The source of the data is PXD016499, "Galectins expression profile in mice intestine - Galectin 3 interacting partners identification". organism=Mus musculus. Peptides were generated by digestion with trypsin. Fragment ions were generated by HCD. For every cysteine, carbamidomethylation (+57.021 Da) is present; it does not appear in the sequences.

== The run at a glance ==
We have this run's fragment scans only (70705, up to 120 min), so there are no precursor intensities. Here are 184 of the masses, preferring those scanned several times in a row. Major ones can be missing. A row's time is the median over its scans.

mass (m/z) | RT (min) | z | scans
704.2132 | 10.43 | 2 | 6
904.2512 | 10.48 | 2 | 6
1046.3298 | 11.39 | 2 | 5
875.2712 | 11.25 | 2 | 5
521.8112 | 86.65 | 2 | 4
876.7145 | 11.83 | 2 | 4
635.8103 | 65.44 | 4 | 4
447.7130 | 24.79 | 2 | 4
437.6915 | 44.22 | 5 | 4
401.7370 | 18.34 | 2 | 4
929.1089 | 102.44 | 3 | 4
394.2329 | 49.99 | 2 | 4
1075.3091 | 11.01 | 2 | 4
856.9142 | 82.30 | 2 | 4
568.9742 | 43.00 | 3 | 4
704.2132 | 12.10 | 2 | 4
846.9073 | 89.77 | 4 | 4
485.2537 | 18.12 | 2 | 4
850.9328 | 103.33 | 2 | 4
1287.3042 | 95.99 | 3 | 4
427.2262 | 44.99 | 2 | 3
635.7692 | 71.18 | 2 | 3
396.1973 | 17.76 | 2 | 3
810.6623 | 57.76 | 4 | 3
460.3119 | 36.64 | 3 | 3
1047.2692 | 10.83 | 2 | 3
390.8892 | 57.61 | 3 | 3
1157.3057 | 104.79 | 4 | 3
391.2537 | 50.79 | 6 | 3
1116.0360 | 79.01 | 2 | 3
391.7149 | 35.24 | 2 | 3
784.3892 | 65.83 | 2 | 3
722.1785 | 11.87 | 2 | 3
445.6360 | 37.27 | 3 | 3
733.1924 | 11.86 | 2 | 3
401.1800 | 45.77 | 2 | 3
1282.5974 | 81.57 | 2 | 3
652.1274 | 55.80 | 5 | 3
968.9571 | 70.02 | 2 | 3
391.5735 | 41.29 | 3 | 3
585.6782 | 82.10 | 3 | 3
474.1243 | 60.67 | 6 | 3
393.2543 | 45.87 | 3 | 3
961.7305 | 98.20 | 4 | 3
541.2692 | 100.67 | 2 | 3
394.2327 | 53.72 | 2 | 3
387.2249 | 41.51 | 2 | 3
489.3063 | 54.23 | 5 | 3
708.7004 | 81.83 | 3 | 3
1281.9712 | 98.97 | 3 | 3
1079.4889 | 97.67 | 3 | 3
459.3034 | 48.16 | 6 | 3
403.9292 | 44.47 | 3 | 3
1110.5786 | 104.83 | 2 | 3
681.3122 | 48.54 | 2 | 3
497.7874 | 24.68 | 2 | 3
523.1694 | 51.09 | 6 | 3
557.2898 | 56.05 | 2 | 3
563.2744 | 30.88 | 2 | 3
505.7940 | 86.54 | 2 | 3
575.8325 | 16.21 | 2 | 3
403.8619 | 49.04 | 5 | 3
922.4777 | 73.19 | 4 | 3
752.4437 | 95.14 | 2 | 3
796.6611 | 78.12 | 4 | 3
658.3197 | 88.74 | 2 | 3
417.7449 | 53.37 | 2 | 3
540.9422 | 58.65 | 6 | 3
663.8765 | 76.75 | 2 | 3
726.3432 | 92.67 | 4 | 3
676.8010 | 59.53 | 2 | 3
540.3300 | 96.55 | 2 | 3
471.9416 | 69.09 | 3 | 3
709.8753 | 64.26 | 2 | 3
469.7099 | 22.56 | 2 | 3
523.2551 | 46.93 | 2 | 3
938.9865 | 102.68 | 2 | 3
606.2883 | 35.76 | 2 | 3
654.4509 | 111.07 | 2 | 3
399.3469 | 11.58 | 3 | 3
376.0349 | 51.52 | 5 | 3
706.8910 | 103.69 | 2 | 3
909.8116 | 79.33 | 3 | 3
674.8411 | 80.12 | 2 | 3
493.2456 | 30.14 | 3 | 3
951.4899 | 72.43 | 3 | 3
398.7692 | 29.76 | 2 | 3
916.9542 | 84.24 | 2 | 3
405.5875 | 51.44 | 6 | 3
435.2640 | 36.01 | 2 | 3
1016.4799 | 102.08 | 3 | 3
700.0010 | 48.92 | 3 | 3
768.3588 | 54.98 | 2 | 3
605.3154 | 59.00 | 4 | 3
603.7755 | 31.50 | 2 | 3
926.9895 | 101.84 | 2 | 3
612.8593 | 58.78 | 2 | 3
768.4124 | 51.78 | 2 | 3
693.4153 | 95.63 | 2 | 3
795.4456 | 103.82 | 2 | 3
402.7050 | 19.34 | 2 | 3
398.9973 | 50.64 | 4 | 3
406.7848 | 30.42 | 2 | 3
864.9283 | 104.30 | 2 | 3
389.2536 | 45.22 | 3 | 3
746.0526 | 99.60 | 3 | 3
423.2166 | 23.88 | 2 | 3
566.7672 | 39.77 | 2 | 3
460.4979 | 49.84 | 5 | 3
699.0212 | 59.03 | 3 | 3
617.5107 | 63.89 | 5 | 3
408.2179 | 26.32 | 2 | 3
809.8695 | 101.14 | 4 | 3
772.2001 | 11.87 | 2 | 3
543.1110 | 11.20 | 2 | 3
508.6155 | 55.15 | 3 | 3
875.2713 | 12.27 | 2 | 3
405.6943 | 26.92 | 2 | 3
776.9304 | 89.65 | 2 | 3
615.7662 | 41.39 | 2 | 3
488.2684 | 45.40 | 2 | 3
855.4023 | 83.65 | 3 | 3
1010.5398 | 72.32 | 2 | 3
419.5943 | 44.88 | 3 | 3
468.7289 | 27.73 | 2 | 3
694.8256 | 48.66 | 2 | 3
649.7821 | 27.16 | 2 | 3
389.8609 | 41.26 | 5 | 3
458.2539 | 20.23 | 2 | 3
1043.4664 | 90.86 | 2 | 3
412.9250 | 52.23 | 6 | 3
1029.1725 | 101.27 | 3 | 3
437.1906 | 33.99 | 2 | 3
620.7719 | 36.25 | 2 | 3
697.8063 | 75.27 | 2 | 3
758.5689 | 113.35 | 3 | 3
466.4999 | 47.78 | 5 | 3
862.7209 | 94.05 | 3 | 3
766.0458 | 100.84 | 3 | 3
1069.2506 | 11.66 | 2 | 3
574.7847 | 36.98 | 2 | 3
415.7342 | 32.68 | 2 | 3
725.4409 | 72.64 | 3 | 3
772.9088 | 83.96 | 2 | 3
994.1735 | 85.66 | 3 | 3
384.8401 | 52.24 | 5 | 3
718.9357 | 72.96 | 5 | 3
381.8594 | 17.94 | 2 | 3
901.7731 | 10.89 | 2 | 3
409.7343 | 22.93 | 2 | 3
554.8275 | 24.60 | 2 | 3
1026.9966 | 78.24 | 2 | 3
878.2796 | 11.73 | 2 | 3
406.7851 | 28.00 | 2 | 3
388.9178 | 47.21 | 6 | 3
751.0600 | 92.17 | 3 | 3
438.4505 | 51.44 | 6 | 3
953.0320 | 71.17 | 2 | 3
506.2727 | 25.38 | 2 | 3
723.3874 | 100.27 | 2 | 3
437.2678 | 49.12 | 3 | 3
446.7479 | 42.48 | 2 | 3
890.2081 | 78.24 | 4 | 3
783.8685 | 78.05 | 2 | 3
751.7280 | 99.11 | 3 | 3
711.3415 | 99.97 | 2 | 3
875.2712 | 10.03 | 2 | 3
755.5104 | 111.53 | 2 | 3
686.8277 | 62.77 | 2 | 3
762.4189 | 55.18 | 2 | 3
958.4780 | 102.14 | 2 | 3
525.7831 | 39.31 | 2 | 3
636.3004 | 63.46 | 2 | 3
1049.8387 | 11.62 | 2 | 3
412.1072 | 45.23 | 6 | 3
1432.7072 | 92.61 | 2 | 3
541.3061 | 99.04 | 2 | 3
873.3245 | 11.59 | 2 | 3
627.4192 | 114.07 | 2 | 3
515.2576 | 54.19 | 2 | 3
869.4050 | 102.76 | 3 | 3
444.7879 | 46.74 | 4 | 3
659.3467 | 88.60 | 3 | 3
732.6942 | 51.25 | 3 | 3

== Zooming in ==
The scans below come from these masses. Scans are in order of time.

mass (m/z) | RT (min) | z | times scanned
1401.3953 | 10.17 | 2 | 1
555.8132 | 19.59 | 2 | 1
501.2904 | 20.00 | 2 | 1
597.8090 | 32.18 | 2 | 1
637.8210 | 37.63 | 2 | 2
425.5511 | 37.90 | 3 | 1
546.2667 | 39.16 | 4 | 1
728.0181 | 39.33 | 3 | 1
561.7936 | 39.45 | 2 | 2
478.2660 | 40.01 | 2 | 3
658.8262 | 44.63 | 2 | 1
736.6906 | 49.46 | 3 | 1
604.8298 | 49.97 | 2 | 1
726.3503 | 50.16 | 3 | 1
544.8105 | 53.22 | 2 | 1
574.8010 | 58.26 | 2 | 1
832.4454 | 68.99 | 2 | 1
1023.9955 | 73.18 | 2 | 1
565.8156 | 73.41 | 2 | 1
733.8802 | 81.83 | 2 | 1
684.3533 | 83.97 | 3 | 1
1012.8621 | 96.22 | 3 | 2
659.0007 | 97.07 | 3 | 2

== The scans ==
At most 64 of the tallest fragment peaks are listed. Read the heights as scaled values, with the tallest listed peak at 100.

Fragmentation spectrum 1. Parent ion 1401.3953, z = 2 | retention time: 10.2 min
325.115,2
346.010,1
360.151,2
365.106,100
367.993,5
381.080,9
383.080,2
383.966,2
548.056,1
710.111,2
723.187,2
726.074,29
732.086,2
ID: no reliable match

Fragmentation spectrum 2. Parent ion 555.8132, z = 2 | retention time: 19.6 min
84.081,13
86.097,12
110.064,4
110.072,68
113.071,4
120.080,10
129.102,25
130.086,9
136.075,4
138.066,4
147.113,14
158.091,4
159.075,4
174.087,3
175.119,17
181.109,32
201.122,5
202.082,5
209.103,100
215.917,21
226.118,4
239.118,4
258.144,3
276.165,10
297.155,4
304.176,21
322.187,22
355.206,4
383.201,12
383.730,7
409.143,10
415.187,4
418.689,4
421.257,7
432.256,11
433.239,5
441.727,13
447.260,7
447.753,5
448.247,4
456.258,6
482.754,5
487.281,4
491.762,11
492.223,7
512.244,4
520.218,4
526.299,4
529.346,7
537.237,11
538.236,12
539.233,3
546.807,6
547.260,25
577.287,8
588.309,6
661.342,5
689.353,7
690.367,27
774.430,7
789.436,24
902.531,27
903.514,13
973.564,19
ID: HAIVICNRK [99%]
Interpreted peaks: y1 +K at 147.113 | y4 +CNR at 577.287 | y5 +I at 690.367 | y6 +V at 789.436 | y7 +I at 902.531 | y8 +A at 973.564 | y8++ at 487.281 | b2 +HA at 209.103 | b3 +I at 322.187 | b4 +V at 421.257 | b8++ at 482.754 | y1-H2O at 129.102 | y1-NH3 at 130.086 | b3-H2O at 304.176 | a2 at 181.109 | precursor-H2O++ at 546.807 | imm. K-NH3 at 84.081 | imm. L/I at 86.097 | imm. H at 110.072

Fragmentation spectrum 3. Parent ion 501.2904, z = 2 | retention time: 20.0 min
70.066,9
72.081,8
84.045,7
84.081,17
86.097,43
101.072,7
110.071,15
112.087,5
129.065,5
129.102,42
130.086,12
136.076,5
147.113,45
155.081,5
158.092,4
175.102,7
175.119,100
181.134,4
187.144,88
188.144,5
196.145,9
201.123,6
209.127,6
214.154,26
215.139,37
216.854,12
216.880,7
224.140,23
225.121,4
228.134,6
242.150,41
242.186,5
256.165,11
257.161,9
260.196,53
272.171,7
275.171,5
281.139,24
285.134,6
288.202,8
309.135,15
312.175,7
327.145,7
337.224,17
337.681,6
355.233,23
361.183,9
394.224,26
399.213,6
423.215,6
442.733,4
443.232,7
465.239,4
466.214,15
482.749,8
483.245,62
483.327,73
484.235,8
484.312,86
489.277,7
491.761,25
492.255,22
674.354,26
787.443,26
ID: TIIGQKGER [65%]
Interpreted peaks: y1 +R at 175.119 | y3 +GE at 361.183 | y4 +K at 489.277 | y6 +GQ at 674.354 | y6++ at 337.681 | y7 +I at 787.443 | y7++ at 394.224 | b2 +TI at 215.139 | y1-NH3 at 158.092 | a2 at 187.144 | imm. E-H2O at 84.045 | imm. K-NH3 at 84.081 | imm. L/I at 86.097 | imm. Q at 101.072 | imm. R-NH3 at 112.087

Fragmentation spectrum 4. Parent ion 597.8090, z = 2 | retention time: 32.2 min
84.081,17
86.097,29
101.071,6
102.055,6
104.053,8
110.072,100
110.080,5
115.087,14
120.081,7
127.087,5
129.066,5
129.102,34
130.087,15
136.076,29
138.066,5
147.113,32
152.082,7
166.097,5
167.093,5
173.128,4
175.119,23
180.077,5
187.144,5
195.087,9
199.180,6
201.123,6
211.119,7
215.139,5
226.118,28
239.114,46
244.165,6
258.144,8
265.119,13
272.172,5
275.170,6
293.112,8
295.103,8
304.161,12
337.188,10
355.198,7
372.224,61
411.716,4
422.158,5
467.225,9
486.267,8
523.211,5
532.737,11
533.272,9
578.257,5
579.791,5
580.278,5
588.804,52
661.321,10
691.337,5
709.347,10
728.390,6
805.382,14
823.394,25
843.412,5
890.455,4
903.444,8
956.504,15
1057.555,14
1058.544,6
ID: HTLDELNPQK [99%]
Interpreted peaks: y1 +K at 147.113 | y2 +Q at 275.170 | y3 +P at 372.224 | y4 +N at 486.267 | y6 +EL at 728.390 | y7 +D at 843.412 | y8 +L at 956.504 | y9 +T at 1057.555 | b2 +HT at 239.114 | b4 +LD at 467.225 | b6 +EL at 709.347 | b7 +N at 823.394 | y1-H2O at 129.102 | y1-NH3 at 130.087 | y2-NH3 at 258.144 | y3-NH3 at 355.198 | b5-H2O at 578.257 | b6-H2O at 691.337 | b7-H2O at 805.382 | a2 at 211.119 | precursor-H2O++ at 588.804 | internal TL-CO at 187.144 | internal TL at 215.139 | internal PQ at 226.118 | imm. K-NH3 at 84.081 | imm. L/I at 86.097 | imm. Q at 101.071 | imm. E at 102.055 | imm. H at 110.072

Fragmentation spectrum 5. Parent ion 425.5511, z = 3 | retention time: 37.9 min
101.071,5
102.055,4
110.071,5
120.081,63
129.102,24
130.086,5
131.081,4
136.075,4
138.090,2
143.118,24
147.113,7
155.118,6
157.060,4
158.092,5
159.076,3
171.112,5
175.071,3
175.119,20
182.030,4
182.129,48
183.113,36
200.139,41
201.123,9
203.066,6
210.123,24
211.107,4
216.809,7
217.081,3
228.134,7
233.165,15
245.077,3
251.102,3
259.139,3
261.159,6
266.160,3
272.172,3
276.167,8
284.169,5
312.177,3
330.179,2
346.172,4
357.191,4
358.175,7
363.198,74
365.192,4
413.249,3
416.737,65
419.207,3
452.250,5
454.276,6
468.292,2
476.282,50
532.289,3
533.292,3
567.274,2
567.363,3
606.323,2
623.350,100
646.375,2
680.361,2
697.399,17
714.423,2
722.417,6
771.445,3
ID: ASDETGFIAVHK [99%]
Interpreted peaks: y1 +K at 147.113 | y2 +H at 284.169 | y4 +AV at 454.276 | y5 +I at 567.363 | y6 +F at 714.423 | y7 +G at 771.445 | b2 +AS at 159.076 | y1-H2O at 129.102 | y1-NH3 at 130.086 | y2-H2O at 266.160 | y6-NH3 at 697.399 | a2 at 131.081 | imm. E at 102.055 | imm. H at 110.071 | imm. F at 120.081

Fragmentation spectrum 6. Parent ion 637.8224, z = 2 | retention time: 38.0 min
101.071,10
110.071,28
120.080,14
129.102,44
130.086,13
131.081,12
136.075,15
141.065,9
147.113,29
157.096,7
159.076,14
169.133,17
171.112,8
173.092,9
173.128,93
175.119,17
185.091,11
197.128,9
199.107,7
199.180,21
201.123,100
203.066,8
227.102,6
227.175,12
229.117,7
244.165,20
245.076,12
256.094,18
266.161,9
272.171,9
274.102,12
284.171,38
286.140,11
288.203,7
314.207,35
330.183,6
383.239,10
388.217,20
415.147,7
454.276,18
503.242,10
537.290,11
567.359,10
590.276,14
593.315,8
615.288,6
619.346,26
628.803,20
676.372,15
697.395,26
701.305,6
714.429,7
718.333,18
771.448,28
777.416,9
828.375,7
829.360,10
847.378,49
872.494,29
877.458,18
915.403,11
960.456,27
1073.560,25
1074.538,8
The same neutral mass as scan 5, at another charge and at about the same time. The peaks in common include that scan's b2, y1, y2, y4, y5, y6 and y7.
ID: ASDETGFIAVHK [99%]
Interpreted peaks: y1 +K at 147.113 | y2 +H at 284.171 | y3 +V at 383.239 | y4 +A at 454.276 | y5 +I at 567.359 | y6 +F at 714.429 | y7 +G at 771.448 | y8 +T at 872.494 | b2 +AS at 159.076 | b3 +D at 274.102 | y1-H2O at 129.102 | y1-NH3 at 130.086 | y2-H2O at 266.161 | y6-NH3 at 697.395 | b2-H2O at 141.065 | b3-H2O at 256.094 | a2 at 131.081 | imm. H at 110.071 | imm. F at 120.080

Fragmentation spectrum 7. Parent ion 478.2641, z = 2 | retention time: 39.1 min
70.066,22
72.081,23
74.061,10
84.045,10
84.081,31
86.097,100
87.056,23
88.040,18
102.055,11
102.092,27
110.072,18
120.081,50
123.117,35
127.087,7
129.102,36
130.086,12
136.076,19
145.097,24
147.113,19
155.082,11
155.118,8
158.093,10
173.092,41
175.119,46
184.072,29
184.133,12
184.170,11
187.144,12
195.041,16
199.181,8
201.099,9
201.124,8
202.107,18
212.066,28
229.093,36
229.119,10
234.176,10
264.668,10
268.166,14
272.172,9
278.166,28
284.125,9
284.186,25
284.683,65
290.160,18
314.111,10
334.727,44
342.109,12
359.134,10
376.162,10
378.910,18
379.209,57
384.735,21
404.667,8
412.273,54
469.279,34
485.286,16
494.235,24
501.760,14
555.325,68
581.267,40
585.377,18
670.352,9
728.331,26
ID: ATLDPSVPR [99%]
Interpreted peaks: y1 +R at 175.119 | y2 +P at 272.172 | y5 +PSV at 555.325 | y5++ at 278.166 | y6 +D at 670.352 | b2 +AT at 173.092 | y1-NH3 at 158.093 | b2-H2O at 155.082 | b3-H2O at 268.166 | a2 at 145.097 | imm. P at 70.066 | imm. V at 72.081 | imm. T at 74.061 | imm. L/I at 86.097 | imm. D at 88.040
Apparently also in the isolation window: NNFSDGFR, 2+, precursor 478.71. Ions: b2 at 229.093 | b3 at 376.162 | y3 at 379.209 | y4 at 494.235 | y5 at 581.267

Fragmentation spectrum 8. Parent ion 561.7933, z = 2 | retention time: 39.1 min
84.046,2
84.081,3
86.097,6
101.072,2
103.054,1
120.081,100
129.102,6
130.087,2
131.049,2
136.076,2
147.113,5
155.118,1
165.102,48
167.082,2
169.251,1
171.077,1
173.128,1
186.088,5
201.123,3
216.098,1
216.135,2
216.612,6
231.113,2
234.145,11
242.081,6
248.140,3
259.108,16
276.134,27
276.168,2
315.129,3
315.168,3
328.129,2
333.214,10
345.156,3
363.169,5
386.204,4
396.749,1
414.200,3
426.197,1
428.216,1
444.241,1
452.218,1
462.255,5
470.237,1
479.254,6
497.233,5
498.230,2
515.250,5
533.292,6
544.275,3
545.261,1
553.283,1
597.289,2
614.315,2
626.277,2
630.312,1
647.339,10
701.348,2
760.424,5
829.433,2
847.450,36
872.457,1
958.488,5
ID: FQSLNAEVSK [99%]
Interpreted peaks: y1 +K at 147.113 | y2 +S at 234.145 | y3 +V at 333.214 | y4 +E at 462.255 | y5 +A at 533.292 | y6 +N at 647.339 | y7 +L at 760.424 | y8 +S at 847.450 | b2 +FQ at 276.134 | b3 +S at 363.169 | y1-H2O at 129.102 | y1-NH3 at 130.087 | y2-H2O at 216.135 | y4-H2O at 444.241 | y6-NH3 at 630.312 | y6-H2O++ at 315.168 | y8-H2O at 829.433 | y9-NH3 at 958.488 | y9-H2O++ at 479.254 | b2-NH3 at 259.108 | b3-H2O at 345.156 | a2 at 248.140 | precursor-NH3++ at 553.283 | internal SL-CO at 173.128 | internal NA at 186.088 | internal SL at 201.123 | internal QS at 216.098 | internal NAE at 315.129 | internal SLNA at 386.204 | internal NAEV at 414.200 | internal LNAE at 428.216 | imm. E-H2O at 84.046 | imm. K-NH3 at 84.081 | imm. L/I at 86.097 | imm. Q at 101.072 | imm. F at 120.081

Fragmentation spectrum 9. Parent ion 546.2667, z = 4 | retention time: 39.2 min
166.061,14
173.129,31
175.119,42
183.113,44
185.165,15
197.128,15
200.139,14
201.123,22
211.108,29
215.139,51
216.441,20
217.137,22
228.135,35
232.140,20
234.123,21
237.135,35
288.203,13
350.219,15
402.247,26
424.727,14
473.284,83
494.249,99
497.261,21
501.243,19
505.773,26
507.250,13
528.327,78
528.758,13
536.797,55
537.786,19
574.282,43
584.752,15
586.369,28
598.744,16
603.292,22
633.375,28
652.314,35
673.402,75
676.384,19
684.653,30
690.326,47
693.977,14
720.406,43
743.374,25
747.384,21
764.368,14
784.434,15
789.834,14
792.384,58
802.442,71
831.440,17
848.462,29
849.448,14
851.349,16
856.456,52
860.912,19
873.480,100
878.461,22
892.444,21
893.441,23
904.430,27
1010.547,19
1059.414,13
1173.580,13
ID: LNFSHGSHEYHAESIANIR [99%]
Interpreted peaks: y1 +R at 175.119 | y2 +I at 288.203 | y3 +N at 402.247 | y4 +A at 473.284 | y5 +I at 586.369 | y6 +S at 673.402 | y7 +E at 802.442 | y8 +A at 873.480 | y9 +H at 1010.547 | y9++ at 505.773 | y14++ at 792.384 | y15++ +H at 860.912 | y15+++ at 574.282 | y16++ +S at 904.430 | y16+++ at 603.292 | y17+++ +F at 652.314 | y18+++ +N at 690.326 | b2 +LN at 228.135 | y7-H2O at 784.434 | y8-NH3 at 856.456 | y9-NH3++ at 497.261 | b2-NH3 at 211.108 | b14-H2O++ at 789.834 | a2 at 200.139 | internal SI-CO at 173.129 | internal SI-H2O at 183.113 | internal SI at 201.123

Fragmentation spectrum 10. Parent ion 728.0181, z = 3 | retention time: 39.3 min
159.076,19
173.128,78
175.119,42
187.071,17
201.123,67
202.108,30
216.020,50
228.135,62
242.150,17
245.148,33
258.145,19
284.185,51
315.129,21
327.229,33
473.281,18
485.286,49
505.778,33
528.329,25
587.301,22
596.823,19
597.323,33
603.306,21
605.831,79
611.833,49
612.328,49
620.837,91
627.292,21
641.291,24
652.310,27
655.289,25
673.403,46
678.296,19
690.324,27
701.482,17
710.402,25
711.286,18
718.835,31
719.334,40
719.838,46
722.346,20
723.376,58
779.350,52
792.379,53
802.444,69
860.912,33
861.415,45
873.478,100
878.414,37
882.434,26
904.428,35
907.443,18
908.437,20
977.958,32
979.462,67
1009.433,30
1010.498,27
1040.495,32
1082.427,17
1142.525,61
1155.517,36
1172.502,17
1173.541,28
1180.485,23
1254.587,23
The same neutral mass as scan 9, at another charge and at about the same time. The peaks in common include scan 9's y7, y8, y9++, y14++, y15++, y16++, y17+++ and y18+++.
ID: LNFSHGSHEYHAESIANIR [99%]
Interpreted peaks: y1 +R at 175.119 | y4 +ANI at 473.281 | y6 +SI at 673.403 | y7 +E at 802.444 | y8 +A at 873.478 | y9++ +H at 505.778 | y10++ +Y at 587.301 | y14++ at 792.379 | y15++ +H at 860.912 | y16++ +S at 904.428 | y17++ +F at 977.958 | y17+++ at 652.310 | y18+++ +N at 690.324 | b2 +LN at 228.135 | b9 at 1009.433 | b10 +Y at 1172.502 | b11++ +H at 655.289 | precursor-NH3+++ at 722.346 | y15++ 13C at 861.415

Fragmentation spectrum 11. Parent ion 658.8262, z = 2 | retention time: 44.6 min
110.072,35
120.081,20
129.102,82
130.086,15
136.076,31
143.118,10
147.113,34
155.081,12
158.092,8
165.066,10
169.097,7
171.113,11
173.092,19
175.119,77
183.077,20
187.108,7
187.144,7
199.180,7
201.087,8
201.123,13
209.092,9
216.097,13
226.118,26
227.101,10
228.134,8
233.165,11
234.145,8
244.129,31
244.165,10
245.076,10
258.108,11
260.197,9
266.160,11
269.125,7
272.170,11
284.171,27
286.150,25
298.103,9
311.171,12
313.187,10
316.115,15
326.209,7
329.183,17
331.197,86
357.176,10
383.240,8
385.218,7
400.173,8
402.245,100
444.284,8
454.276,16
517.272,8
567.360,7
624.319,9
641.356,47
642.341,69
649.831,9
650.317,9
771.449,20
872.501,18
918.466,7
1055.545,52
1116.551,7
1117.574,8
Relative to scan 5, the neutral mass is about 42.01 Da heavier. The peaks in common include that scan's y1, y2, y4, y5 and y7. Moved by the same mass: that scan's b2 to 201.087.
ID: [Acetyl]-ASDETGFIAVHK [80%]
Interpreted peaks: y1 +K at 147.113 | y2 +H at 284.171 | y3 +V at 383.240 | y4 +A at 454.276 | y5 +I at 567.360 | y7 +GF at 771.449 | y8 +T at 872.501 | b2 +[Acetyl]-AS at 201.087 | b3 +D at 316.115 | y1-H2O at 129.102 | y1-NH3 at 130.086 | y2-H2O at 266.160 | b2-H2O at 183.077 | b3-H2O at 298.103 | a2 at 173.092 | precursor-NH3++ at 650.317 | imm. H at 110.072 | imm. F at 120.081

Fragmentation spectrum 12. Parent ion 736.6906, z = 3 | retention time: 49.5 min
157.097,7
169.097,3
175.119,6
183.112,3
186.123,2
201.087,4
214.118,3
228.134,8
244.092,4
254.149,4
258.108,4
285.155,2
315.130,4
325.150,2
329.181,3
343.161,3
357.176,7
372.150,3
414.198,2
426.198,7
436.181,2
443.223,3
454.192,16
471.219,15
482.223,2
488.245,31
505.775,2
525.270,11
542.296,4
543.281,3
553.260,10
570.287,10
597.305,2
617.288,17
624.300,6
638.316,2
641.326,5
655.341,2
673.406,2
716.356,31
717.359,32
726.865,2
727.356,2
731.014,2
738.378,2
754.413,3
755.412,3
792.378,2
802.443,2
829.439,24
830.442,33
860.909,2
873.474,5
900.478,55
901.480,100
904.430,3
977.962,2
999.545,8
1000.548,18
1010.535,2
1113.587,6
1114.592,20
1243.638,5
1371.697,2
ID: [Delta:H(2)C(2)]-LNFSHGSHEYHAESIANIR [40%]
Interpreted peaks: y1 +R at 175.119 | y6 at 673.406 | y7 +E at 802.443 | y8 +A at 873.474 | y9 +H at 1010.535 | y9++ at 505.775 | y14++ at 792.378 | y15++ +H at 860.909 | y16++ +S at 904.430 | y17++ +F at 977.962 | b2 +[Delta:H(2)C(2)]-LN at 254.149 | b4 +FS at 488.245 | b4-NH3 at 471.219 | precursor-NH3+++ at 731.014

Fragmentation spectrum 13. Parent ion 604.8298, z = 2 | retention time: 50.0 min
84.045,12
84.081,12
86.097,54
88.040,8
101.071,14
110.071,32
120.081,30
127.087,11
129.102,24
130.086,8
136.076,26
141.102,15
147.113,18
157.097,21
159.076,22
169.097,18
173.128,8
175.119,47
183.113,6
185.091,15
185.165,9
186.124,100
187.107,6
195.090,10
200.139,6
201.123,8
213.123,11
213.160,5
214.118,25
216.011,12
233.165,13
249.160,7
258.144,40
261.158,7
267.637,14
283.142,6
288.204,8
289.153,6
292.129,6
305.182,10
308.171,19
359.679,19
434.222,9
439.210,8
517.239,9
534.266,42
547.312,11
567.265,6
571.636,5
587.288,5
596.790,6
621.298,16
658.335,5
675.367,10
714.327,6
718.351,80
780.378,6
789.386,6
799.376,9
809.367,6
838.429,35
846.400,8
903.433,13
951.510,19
ID: TGVIYQIEGTK [99%]
Interpreted peaks: y1 +K at 147.113 | y3 +GT at 305.182 | y4 +E at 434.222 | y5 +I at 547.312 | y6 +Q at 675.367 | y7 +Y at 838.429 | y8 +I at 951.510 | b2 +TG at 159.076 | b3 +V at 258.144 | y1-H2O at 129.102 | y1-NH3 at 130.086 | y6-NH3 at 658.335 | imm. E-H2O at 84.045 | imm. K-NH3 at 84.081 | imm. L/I at 86.097 | imm. Q at 101.071 | imm. Y at 136.076
Apparently also in the isolation window: NVLGHMQQGGAPSPFDR, 3+, precursor 604.29. Ions: y1 at 175.119 | b2 at 214.118 | y4 at 534.266 | y5 at 621.298 | y6 at 718.351 | b7 at 780.378 | y7 at 789.386 | y9 at 903.433

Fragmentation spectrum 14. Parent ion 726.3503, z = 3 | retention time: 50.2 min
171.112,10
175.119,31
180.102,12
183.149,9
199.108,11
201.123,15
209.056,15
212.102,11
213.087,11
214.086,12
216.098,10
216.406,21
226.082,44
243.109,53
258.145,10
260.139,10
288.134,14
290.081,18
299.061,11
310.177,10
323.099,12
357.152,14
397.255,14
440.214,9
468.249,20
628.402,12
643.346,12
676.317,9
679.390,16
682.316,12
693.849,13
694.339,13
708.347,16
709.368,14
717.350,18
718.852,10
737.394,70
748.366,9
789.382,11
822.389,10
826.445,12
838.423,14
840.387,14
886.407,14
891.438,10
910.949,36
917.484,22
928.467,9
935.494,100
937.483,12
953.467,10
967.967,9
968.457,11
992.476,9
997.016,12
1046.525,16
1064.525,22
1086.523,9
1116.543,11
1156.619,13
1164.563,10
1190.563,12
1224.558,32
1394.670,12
ID: NQNPDLTGLCEPTPQDHIK [99%]
Interpreted peaks: y3 +HIK at 397.255 | y6 +PQD at 737.394 | y8 +PT at 935.494 | y8++ at 468.249 | y9 +E at 1064.525 | y10 +C at 1224.558 | y12 +GL at 1394.670 | y13++ +T at 748.366 | y16++ +PDL at 910.949 | y17++ +N at 967.967 | b2 +NQ at 243.109 | b3 +N at 357.152 | b6 +PDL at 682.316 | b8 +TG at 840.387 | b9 +L at 953.467 | y8-H2O at 917.484 | y9-H2O at 1046.525 | b2-NH3 at 226.082 | internal GL at 171.112 | internal PT at 199.108 | internal NP at 212.102 | internal PD at 213.087 | internal CE at 290.081 | internal NPDL at 440.214

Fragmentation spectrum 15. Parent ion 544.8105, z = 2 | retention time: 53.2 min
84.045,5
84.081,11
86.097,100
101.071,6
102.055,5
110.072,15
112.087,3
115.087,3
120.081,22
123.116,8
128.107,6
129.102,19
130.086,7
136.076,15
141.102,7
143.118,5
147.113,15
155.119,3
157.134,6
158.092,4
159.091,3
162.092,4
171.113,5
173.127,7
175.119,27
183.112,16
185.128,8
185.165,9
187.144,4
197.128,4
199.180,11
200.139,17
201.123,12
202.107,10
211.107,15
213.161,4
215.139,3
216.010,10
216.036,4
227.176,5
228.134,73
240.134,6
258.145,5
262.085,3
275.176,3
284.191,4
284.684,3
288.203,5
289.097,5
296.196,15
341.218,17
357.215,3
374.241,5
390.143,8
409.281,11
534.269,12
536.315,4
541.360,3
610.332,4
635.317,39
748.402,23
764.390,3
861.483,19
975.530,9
ID: LNLLTCQVK [99%]
Interpreted peaks: y1 +K at 147.113 | y3 +QV at 374.241 | y4 +C at 534.269 | y5 +T at 635.317 | y6 +L at 748.402 | y7 +L at 861.483 | y8 +N at 975.530 | b2 +LN at 228.134 | b3 +L at 341.218 | y1-H2O at 129.102 | y1-NH3 at 130.086 | y3-NH3 at 357.215 | b2-NH3 at 211.107 | a2 at 200.139 | internal LT-CO at 187.144 | internal LT-H2O at 197.128 | internal LL-CO at 199.180 | internal LT at 215.139 | internal LL at 227.176 | internal TC at 262.085 | internal CQ at 289.097 | internal TCQ at 390.143 | imm. Q-NH3 at 84.045 | imm. K-NH3 at 84.081 | imm. L/I at 86.097 | imm. Q at 101.071

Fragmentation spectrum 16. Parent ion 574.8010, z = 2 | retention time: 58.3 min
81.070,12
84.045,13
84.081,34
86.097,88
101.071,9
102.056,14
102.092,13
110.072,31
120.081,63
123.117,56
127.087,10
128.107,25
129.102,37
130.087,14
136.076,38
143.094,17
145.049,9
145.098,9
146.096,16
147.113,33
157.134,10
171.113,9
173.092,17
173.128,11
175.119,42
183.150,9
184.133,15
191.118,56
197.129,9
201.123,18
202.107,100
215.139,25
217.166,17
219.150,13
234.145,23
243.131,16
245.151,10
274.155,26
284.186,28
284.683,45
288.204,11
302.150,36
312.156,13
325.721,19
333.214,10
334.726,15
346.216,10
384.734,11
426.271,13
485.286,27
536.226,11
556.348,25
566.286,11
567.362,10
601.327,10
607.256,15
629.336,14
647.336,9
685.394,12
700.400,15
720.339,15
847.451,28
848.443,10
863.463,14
Against scan 8, this peptide measures about 26.02 Da heavier. Recurring here: that scan's y1, y2, y3, y6 and y8. Moved by the same mass: scan 8's b2 to 302.150.
ID: [Delta:H(2)C(2)]-FQSLNAEVSK [70%]
Interpreted peaks: y1 +K at 147.113 | y2 +S at 234.145 | y3 +V at 333.214 | y6 +NAE at 647.336 | y8 +SL at 847.451 | b2 +[Delta:H(2)C(2)]-FQ at 302.150 | y1-H2O at 129.102 | y1-NH3 at 130.087 | a1 at 146.096 | a2 at 274.155 | precursor-NH3++ at 566.286 | imm. E-H2O at 84.045 | imm. K-NH3 at 84.081 | imm. L/I at 86.097 | imm. Q at 101.071 | imm. E at 102.056 | imm. F at 120.081

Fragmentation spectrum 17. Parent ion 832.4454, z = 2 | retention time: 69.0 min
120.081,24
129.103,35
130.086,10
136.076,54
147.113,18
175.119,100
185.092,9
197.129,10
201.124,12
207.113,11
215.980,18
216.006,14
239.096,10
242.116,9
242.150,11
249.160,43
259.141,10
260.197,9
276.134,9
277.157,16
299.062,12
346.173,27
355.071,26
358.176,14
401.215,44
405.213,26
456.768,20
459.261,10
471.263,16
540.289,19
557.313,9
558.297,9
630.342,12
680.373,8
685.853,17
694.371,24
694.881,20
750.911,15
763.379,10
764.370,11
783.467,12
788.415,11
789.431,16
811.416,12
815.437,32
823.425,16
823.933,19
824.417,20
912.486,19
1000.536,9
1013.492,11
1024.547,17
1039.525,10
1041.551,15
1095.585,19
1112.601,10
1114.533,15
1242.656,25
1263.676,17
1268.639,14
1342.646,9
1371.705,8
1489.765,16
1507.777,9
ID: YLQFAEELIRPER [99%]
Interpreted peaks: y1 +R at 175.119 | y3 +PE at 401.215 | y4 +R at 557.313 | y7++ +ELI at 456.768 | y9 +AE at 1112.601 | y10++ +F at 630.342 | y11++ +Q at 694.371 | y12++ +L at 750.911 | b2 +YL at 277.157 | b3 +Q at 405.213 | b10 at 1263.676 | b12 +PE at 1489.765 | y4-NH3 at 540.289 | y8-NH3 at 1024.547 | y9-NH3 at 1095.585 | y10-NH3 at 1242.656 | y11-NH3++ at 685.853 | b2-H2O at 259.141 | a2 at 249.160 | precursor-NH3++ at 823.933 | internal LQ at 242.150 | internal QF at 276.134 | imm. F at 120.081 | imm. Y at 136.076

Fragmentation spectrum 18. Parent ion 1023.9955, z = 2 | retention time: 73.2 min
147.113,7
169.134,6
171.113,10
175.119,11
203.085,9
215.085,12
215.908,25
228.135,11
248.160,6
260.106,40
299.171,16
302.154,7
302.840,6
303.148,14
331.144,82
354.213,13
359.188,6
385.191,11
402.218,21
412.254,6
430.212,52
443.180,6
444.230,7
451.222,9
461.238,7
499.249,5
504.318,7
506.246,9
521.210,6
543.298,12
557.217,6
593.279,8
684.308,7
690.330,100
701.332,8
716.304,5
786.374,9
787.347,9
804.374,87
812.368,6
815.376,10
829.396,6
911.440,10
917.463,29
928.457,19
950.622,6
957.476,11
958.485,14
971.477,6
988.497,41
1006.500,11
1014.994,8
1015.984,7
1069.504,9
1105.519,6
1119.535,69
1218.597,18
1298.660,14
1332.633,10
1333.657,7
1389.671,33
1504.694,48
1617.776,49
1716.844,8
ID: GAMAVIDGNVMAINPSEETK [99%]
Interpreted peaks: y1 +K at 147.113 | y2 +T at 248.160 | y4 +EE at 506.246 | y5 +S at 593.279 | y6 +P at 690.330 | y7 +N at 804.374 | y8 +I at 917.463 | y9 +A at 988.497 | y10 +M at 1119.535 | y11 +V at 1218.597 | y12 +N at 1332.633 | y13 +G at 1389.671 | y14 +D at 1504.694 | y15 +I at 1617.776 | y16 +V at 1716.844 | b3 +GAM at 260.106 | b4 +A at 331.144 | b5 +V at 430.212 | b6 +I at 543.298 | b9 +DGN at 829.396 | b10 +V at 928.457 | y3-H2O at 359.188 | y7-NH3 at 787.347 | y9-NH3 at 971.477 | b9-NH3 at 812.368 | b10-NH3 at 911.440 | a4 at 303.148 | a5 at 402.218 | precursor-H2O++ at 1014.994 | internal AV at 171.113 | internal AM at 203.085 | internal IN at 228.135 | internal AIN at 299.171 | internal MAV at 302.154 | internal PSEE at 443.180

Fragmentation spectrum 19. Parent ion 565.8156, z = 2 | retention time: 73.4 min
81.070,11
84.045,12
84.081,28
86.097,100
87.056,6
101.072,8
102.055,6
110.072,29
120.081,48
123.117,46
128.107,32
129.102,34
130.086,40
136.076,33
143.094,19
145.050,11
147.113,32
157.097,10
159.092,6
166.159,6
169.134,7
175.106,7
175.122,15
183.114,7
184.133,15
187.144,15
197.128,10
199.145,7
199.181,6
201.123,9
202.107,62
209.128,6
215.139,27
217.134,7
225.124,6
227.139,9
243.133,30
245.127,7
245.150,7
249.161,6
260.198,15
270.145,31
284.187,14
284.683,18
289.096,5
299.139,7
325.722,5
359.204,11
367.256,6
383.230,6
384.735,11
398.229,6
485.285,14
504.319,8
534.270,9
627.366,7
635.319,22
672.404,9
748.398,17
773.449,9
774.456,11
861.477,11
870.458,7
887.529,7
Against scan 15, the neutral mass is about 42.01 Da heavier. Shared peaks include scan 15's y1, y4, y5, y6 and y7. Moved by the same mass: scan 15's b2 to 270.145, b3 to 383.230.
ID: [Acetyl]-LNLLTCQVK [85%]
Interpreted peaks: y1 +K at 147.113 | y4 +CQV at 534.270 | y5 +T at 635.319 | y6 +L at 748.398 | y7 +L at 861.477 | b2 +[Acetyl]-LN at 270.145 | b3 +L at 383.230 | y1-H2O at 129.102 | y1-NH3 at 130.086 | a1 at 128.107 | imm. Q-NH3 at 84.045 | imm. K-NH3 at 84.081 | imm. L/I at 86.097 | imm. N at 87.056 | imm. Q at 101.072

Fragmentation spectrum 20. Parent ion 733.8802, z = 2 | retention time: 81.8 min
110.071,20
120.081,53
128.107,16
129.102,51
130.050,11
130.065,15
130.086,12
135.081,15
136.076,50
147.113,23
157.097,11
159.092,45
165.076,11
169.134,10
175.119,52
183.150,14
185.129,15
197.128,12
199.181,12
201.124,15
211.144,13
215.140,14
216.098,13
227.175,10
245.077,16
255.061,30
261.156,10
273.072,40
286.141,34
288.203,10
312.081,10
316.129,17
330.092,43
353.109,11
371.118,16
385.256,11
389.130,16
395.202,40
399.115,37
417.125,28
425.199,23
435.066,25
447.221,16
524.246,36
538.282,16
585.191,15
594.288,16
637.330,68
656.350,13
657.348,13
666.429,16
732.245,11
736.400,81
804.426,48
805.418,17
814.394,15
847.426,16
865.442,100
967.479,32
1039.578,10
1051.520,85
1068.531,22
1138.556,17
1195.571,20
ID: GDLLTYPLFGENK [99%]
Interpreted peaks: y1 +K at 147.113 | y2 +N at 261.156 | y4 +GE at 447.221 | y5 +F at 594.288 | y7 +PL at 804.426 | y8 +Y at 967.479 | y9 +T at 1068.531 | b3 +GDL at 286.141 | y1-H2O at 129.102 | y1-NH3 at 130.086 | y9-NH3 at 1051.520 | imm. F at 120.081 | imm. Y at 136.076

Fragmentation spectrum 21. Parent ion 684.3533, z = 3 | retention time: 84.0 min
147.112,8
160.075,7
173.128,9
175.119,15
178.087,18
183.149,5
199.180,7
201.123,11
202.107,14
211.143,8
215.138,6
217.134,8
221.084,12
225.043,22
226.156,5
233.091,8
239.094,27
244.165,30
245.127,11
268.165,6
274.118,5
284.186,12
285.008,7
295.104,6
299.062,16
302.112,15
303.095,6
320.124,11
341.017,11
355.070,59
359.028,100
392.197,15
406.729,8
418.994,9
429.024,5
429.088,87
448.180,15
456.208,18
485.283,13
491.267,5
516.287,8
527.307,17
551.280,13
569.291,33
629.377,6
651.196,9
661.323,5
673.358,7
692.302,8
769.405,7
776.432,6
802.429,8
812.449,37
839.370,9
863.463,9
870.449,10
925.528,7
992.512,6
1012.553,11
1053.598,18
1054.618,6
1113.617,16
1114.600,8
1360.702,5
ID: [Acetyl]-YNQPFFVTSLPDDKIPK [85%]
Interpreted peaks: y1 +K at 147.112 | y2 +P at 244.165 | y7 at 812.449 | y7++ at 406.729 | y8 +L at 925.528 | y9 +S at 1012.553 | y10 +T at 1113.617 | y14++ at 802.429 | b2 +[Acetyl]-YN at 320.124 | b3 +Q at 448.180 | b5 +PF at 692.302 | b6 +F at 839.370 | y2-H2O at 226.156 | b2-H2O at 302.112 | b2-NH3 at 303.095 | a1 at 178.087 | internal PFF at 392.197 | internal PDDK at 456.208 | internal PFFV at 491.267 | internal PDDKI at 569.291

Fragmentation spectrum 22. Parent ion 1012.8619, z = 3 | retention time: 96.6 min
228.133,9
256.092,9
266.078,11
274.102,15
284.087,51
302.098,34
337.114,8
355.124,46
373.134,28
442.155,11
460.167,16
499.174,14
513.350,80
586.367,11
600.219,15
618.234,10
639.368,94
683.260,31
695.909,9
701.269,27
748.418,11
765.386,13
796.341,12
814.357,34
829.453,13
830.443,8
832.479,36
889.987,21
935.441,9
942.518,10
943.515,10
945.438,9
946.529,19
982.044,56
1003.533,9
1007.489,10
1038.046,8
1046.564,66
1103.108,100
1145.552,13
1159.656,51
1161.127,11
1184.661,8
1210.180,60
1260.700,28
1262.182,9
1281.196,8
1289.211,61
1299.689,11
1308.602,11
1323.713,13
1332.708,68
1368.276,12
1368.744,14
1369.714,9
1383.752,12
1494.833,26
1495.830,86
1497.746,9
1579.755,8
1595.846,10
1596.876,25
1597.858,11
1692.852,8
ID: [Acetyl]-DGSASGTTLLEALDCILPPTRPTDKPLR [90%]
Interpreted peaks: y4 at 513.350 | y11++ at 639.368 | y12++ +L at 695.909 | y14++ +CI at 832.479 | y15++ +D at 889.987 | y16++ +L at 946.529 | y17++ +A at 982.044 | y18++ +E at 1046.564 | y19++ +L at 1103.108 | y20++ +L at 1159.656 | y21++ +T at 1210.180 | y22++ +T at 1260.700 | y23++ +G at 1289.211 | y24++ +S at 1332.708 | b3 +[Acetyl]-DGS at 302.098 | b4 +A at 373.134 | b5 +S at 460.167 | b7 +GT at 618.234 | b10 +TLL at 945.438 | b12 +EA at 1145.552 | y18-NH3++ at 1038.046 | y24-H2O++ at 1323.713 | b3-H2O at 284.087 | b4-H2O at 355.124 | b5-H2O at 442.155 | b6-H2O at 499.174 | b7-H2O at 600.219 | b8-H2O at 701.269 | b9-H2O at 814.357 | a3 at 274.102

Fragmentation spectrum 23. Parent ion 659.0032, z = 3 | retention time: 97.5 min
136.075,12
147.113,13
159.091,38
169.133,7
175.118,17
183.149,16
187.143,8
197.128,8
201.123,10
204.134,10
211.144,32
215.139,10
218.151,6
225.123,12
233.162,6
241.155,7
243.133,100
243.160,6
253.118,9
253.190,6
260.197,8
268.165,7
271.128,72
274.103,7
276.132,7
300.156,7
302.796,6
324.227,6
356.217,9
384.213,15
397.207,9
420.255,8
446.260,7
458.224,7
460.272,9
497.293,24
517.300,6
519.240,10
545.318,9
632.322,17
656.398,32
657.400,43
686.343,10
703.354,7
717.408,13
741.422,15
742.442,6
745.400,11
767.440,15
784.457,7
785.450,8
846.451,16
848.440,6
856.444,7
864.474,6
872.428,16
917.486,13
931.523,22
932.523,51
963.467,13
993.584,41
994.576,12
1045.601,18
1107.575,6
ID: KEELWWWATLLDAEGK [99%]
Interpreted peaks: y1 +K at 147.113 | y2 +G at 204.134 | y5 +DAE at 519.240 | y6 +L at 632.322 | y7 +L at 745.400 | y8 +T at 846.451 | y9 +A at 917.486 | b5 at 686.343 | b6 +W at 872.428 | imm. W at 159.091

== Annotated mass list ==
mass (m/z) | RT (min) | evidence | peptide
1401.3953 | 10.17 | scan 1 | not assigned
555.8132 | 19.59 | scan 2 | HAIVICNRK
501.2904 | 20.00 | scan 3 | TIIGQKGER (uncertain)
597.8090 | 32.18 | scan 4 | HTLDELNPQK
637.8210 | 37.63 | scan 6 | ASDETGFIAVHK
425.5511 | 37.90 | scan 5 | ASDETGFIAVHK
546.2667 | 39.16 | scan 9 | LNFSHGSHEYHAESIANIR
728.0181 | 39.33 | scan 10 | LNFSHGSHEYHAESIANIR
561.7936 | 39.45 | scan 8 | FQSLNAEVSK
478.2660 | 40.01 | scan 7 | ATLDPSVPR
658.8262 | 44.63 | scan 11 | [Acetyl]-ASDETGFIAVHK (uncertain)
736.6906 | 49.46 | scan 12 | [Delta:H(2)C(2)]-LNFSHGSHEYHAESIANIR (only a guess)
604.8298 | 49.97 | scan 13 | TGVIYQIEGTK
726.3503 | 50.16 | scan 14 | NQNPDLTGLCEPTPQDHIK
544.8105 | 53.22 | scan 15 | LNLLTCQVK
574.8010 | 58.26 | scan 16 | [Delta:H(2)C(2)]-FQSLNAEVSK (uncertain)
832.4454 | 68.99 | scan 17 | YLQFAEELIRPER
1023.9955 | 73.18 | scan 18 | GAMAVIDGNVMAINPSEETK
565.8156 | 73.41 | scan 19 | [Acetyl]-LNLLTCQVK
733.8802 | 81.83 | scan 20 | GDLLTYPLFGENK
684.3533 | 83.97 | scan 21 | [Acetyl]-YNQPFFVTSLPDDKIPK
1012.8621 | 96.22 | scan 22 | [Acetyl]-DGSASGTTLLEALDCILPPTRPTDKPLR
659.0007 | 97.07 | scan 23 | KEELWWWATLLDAEGK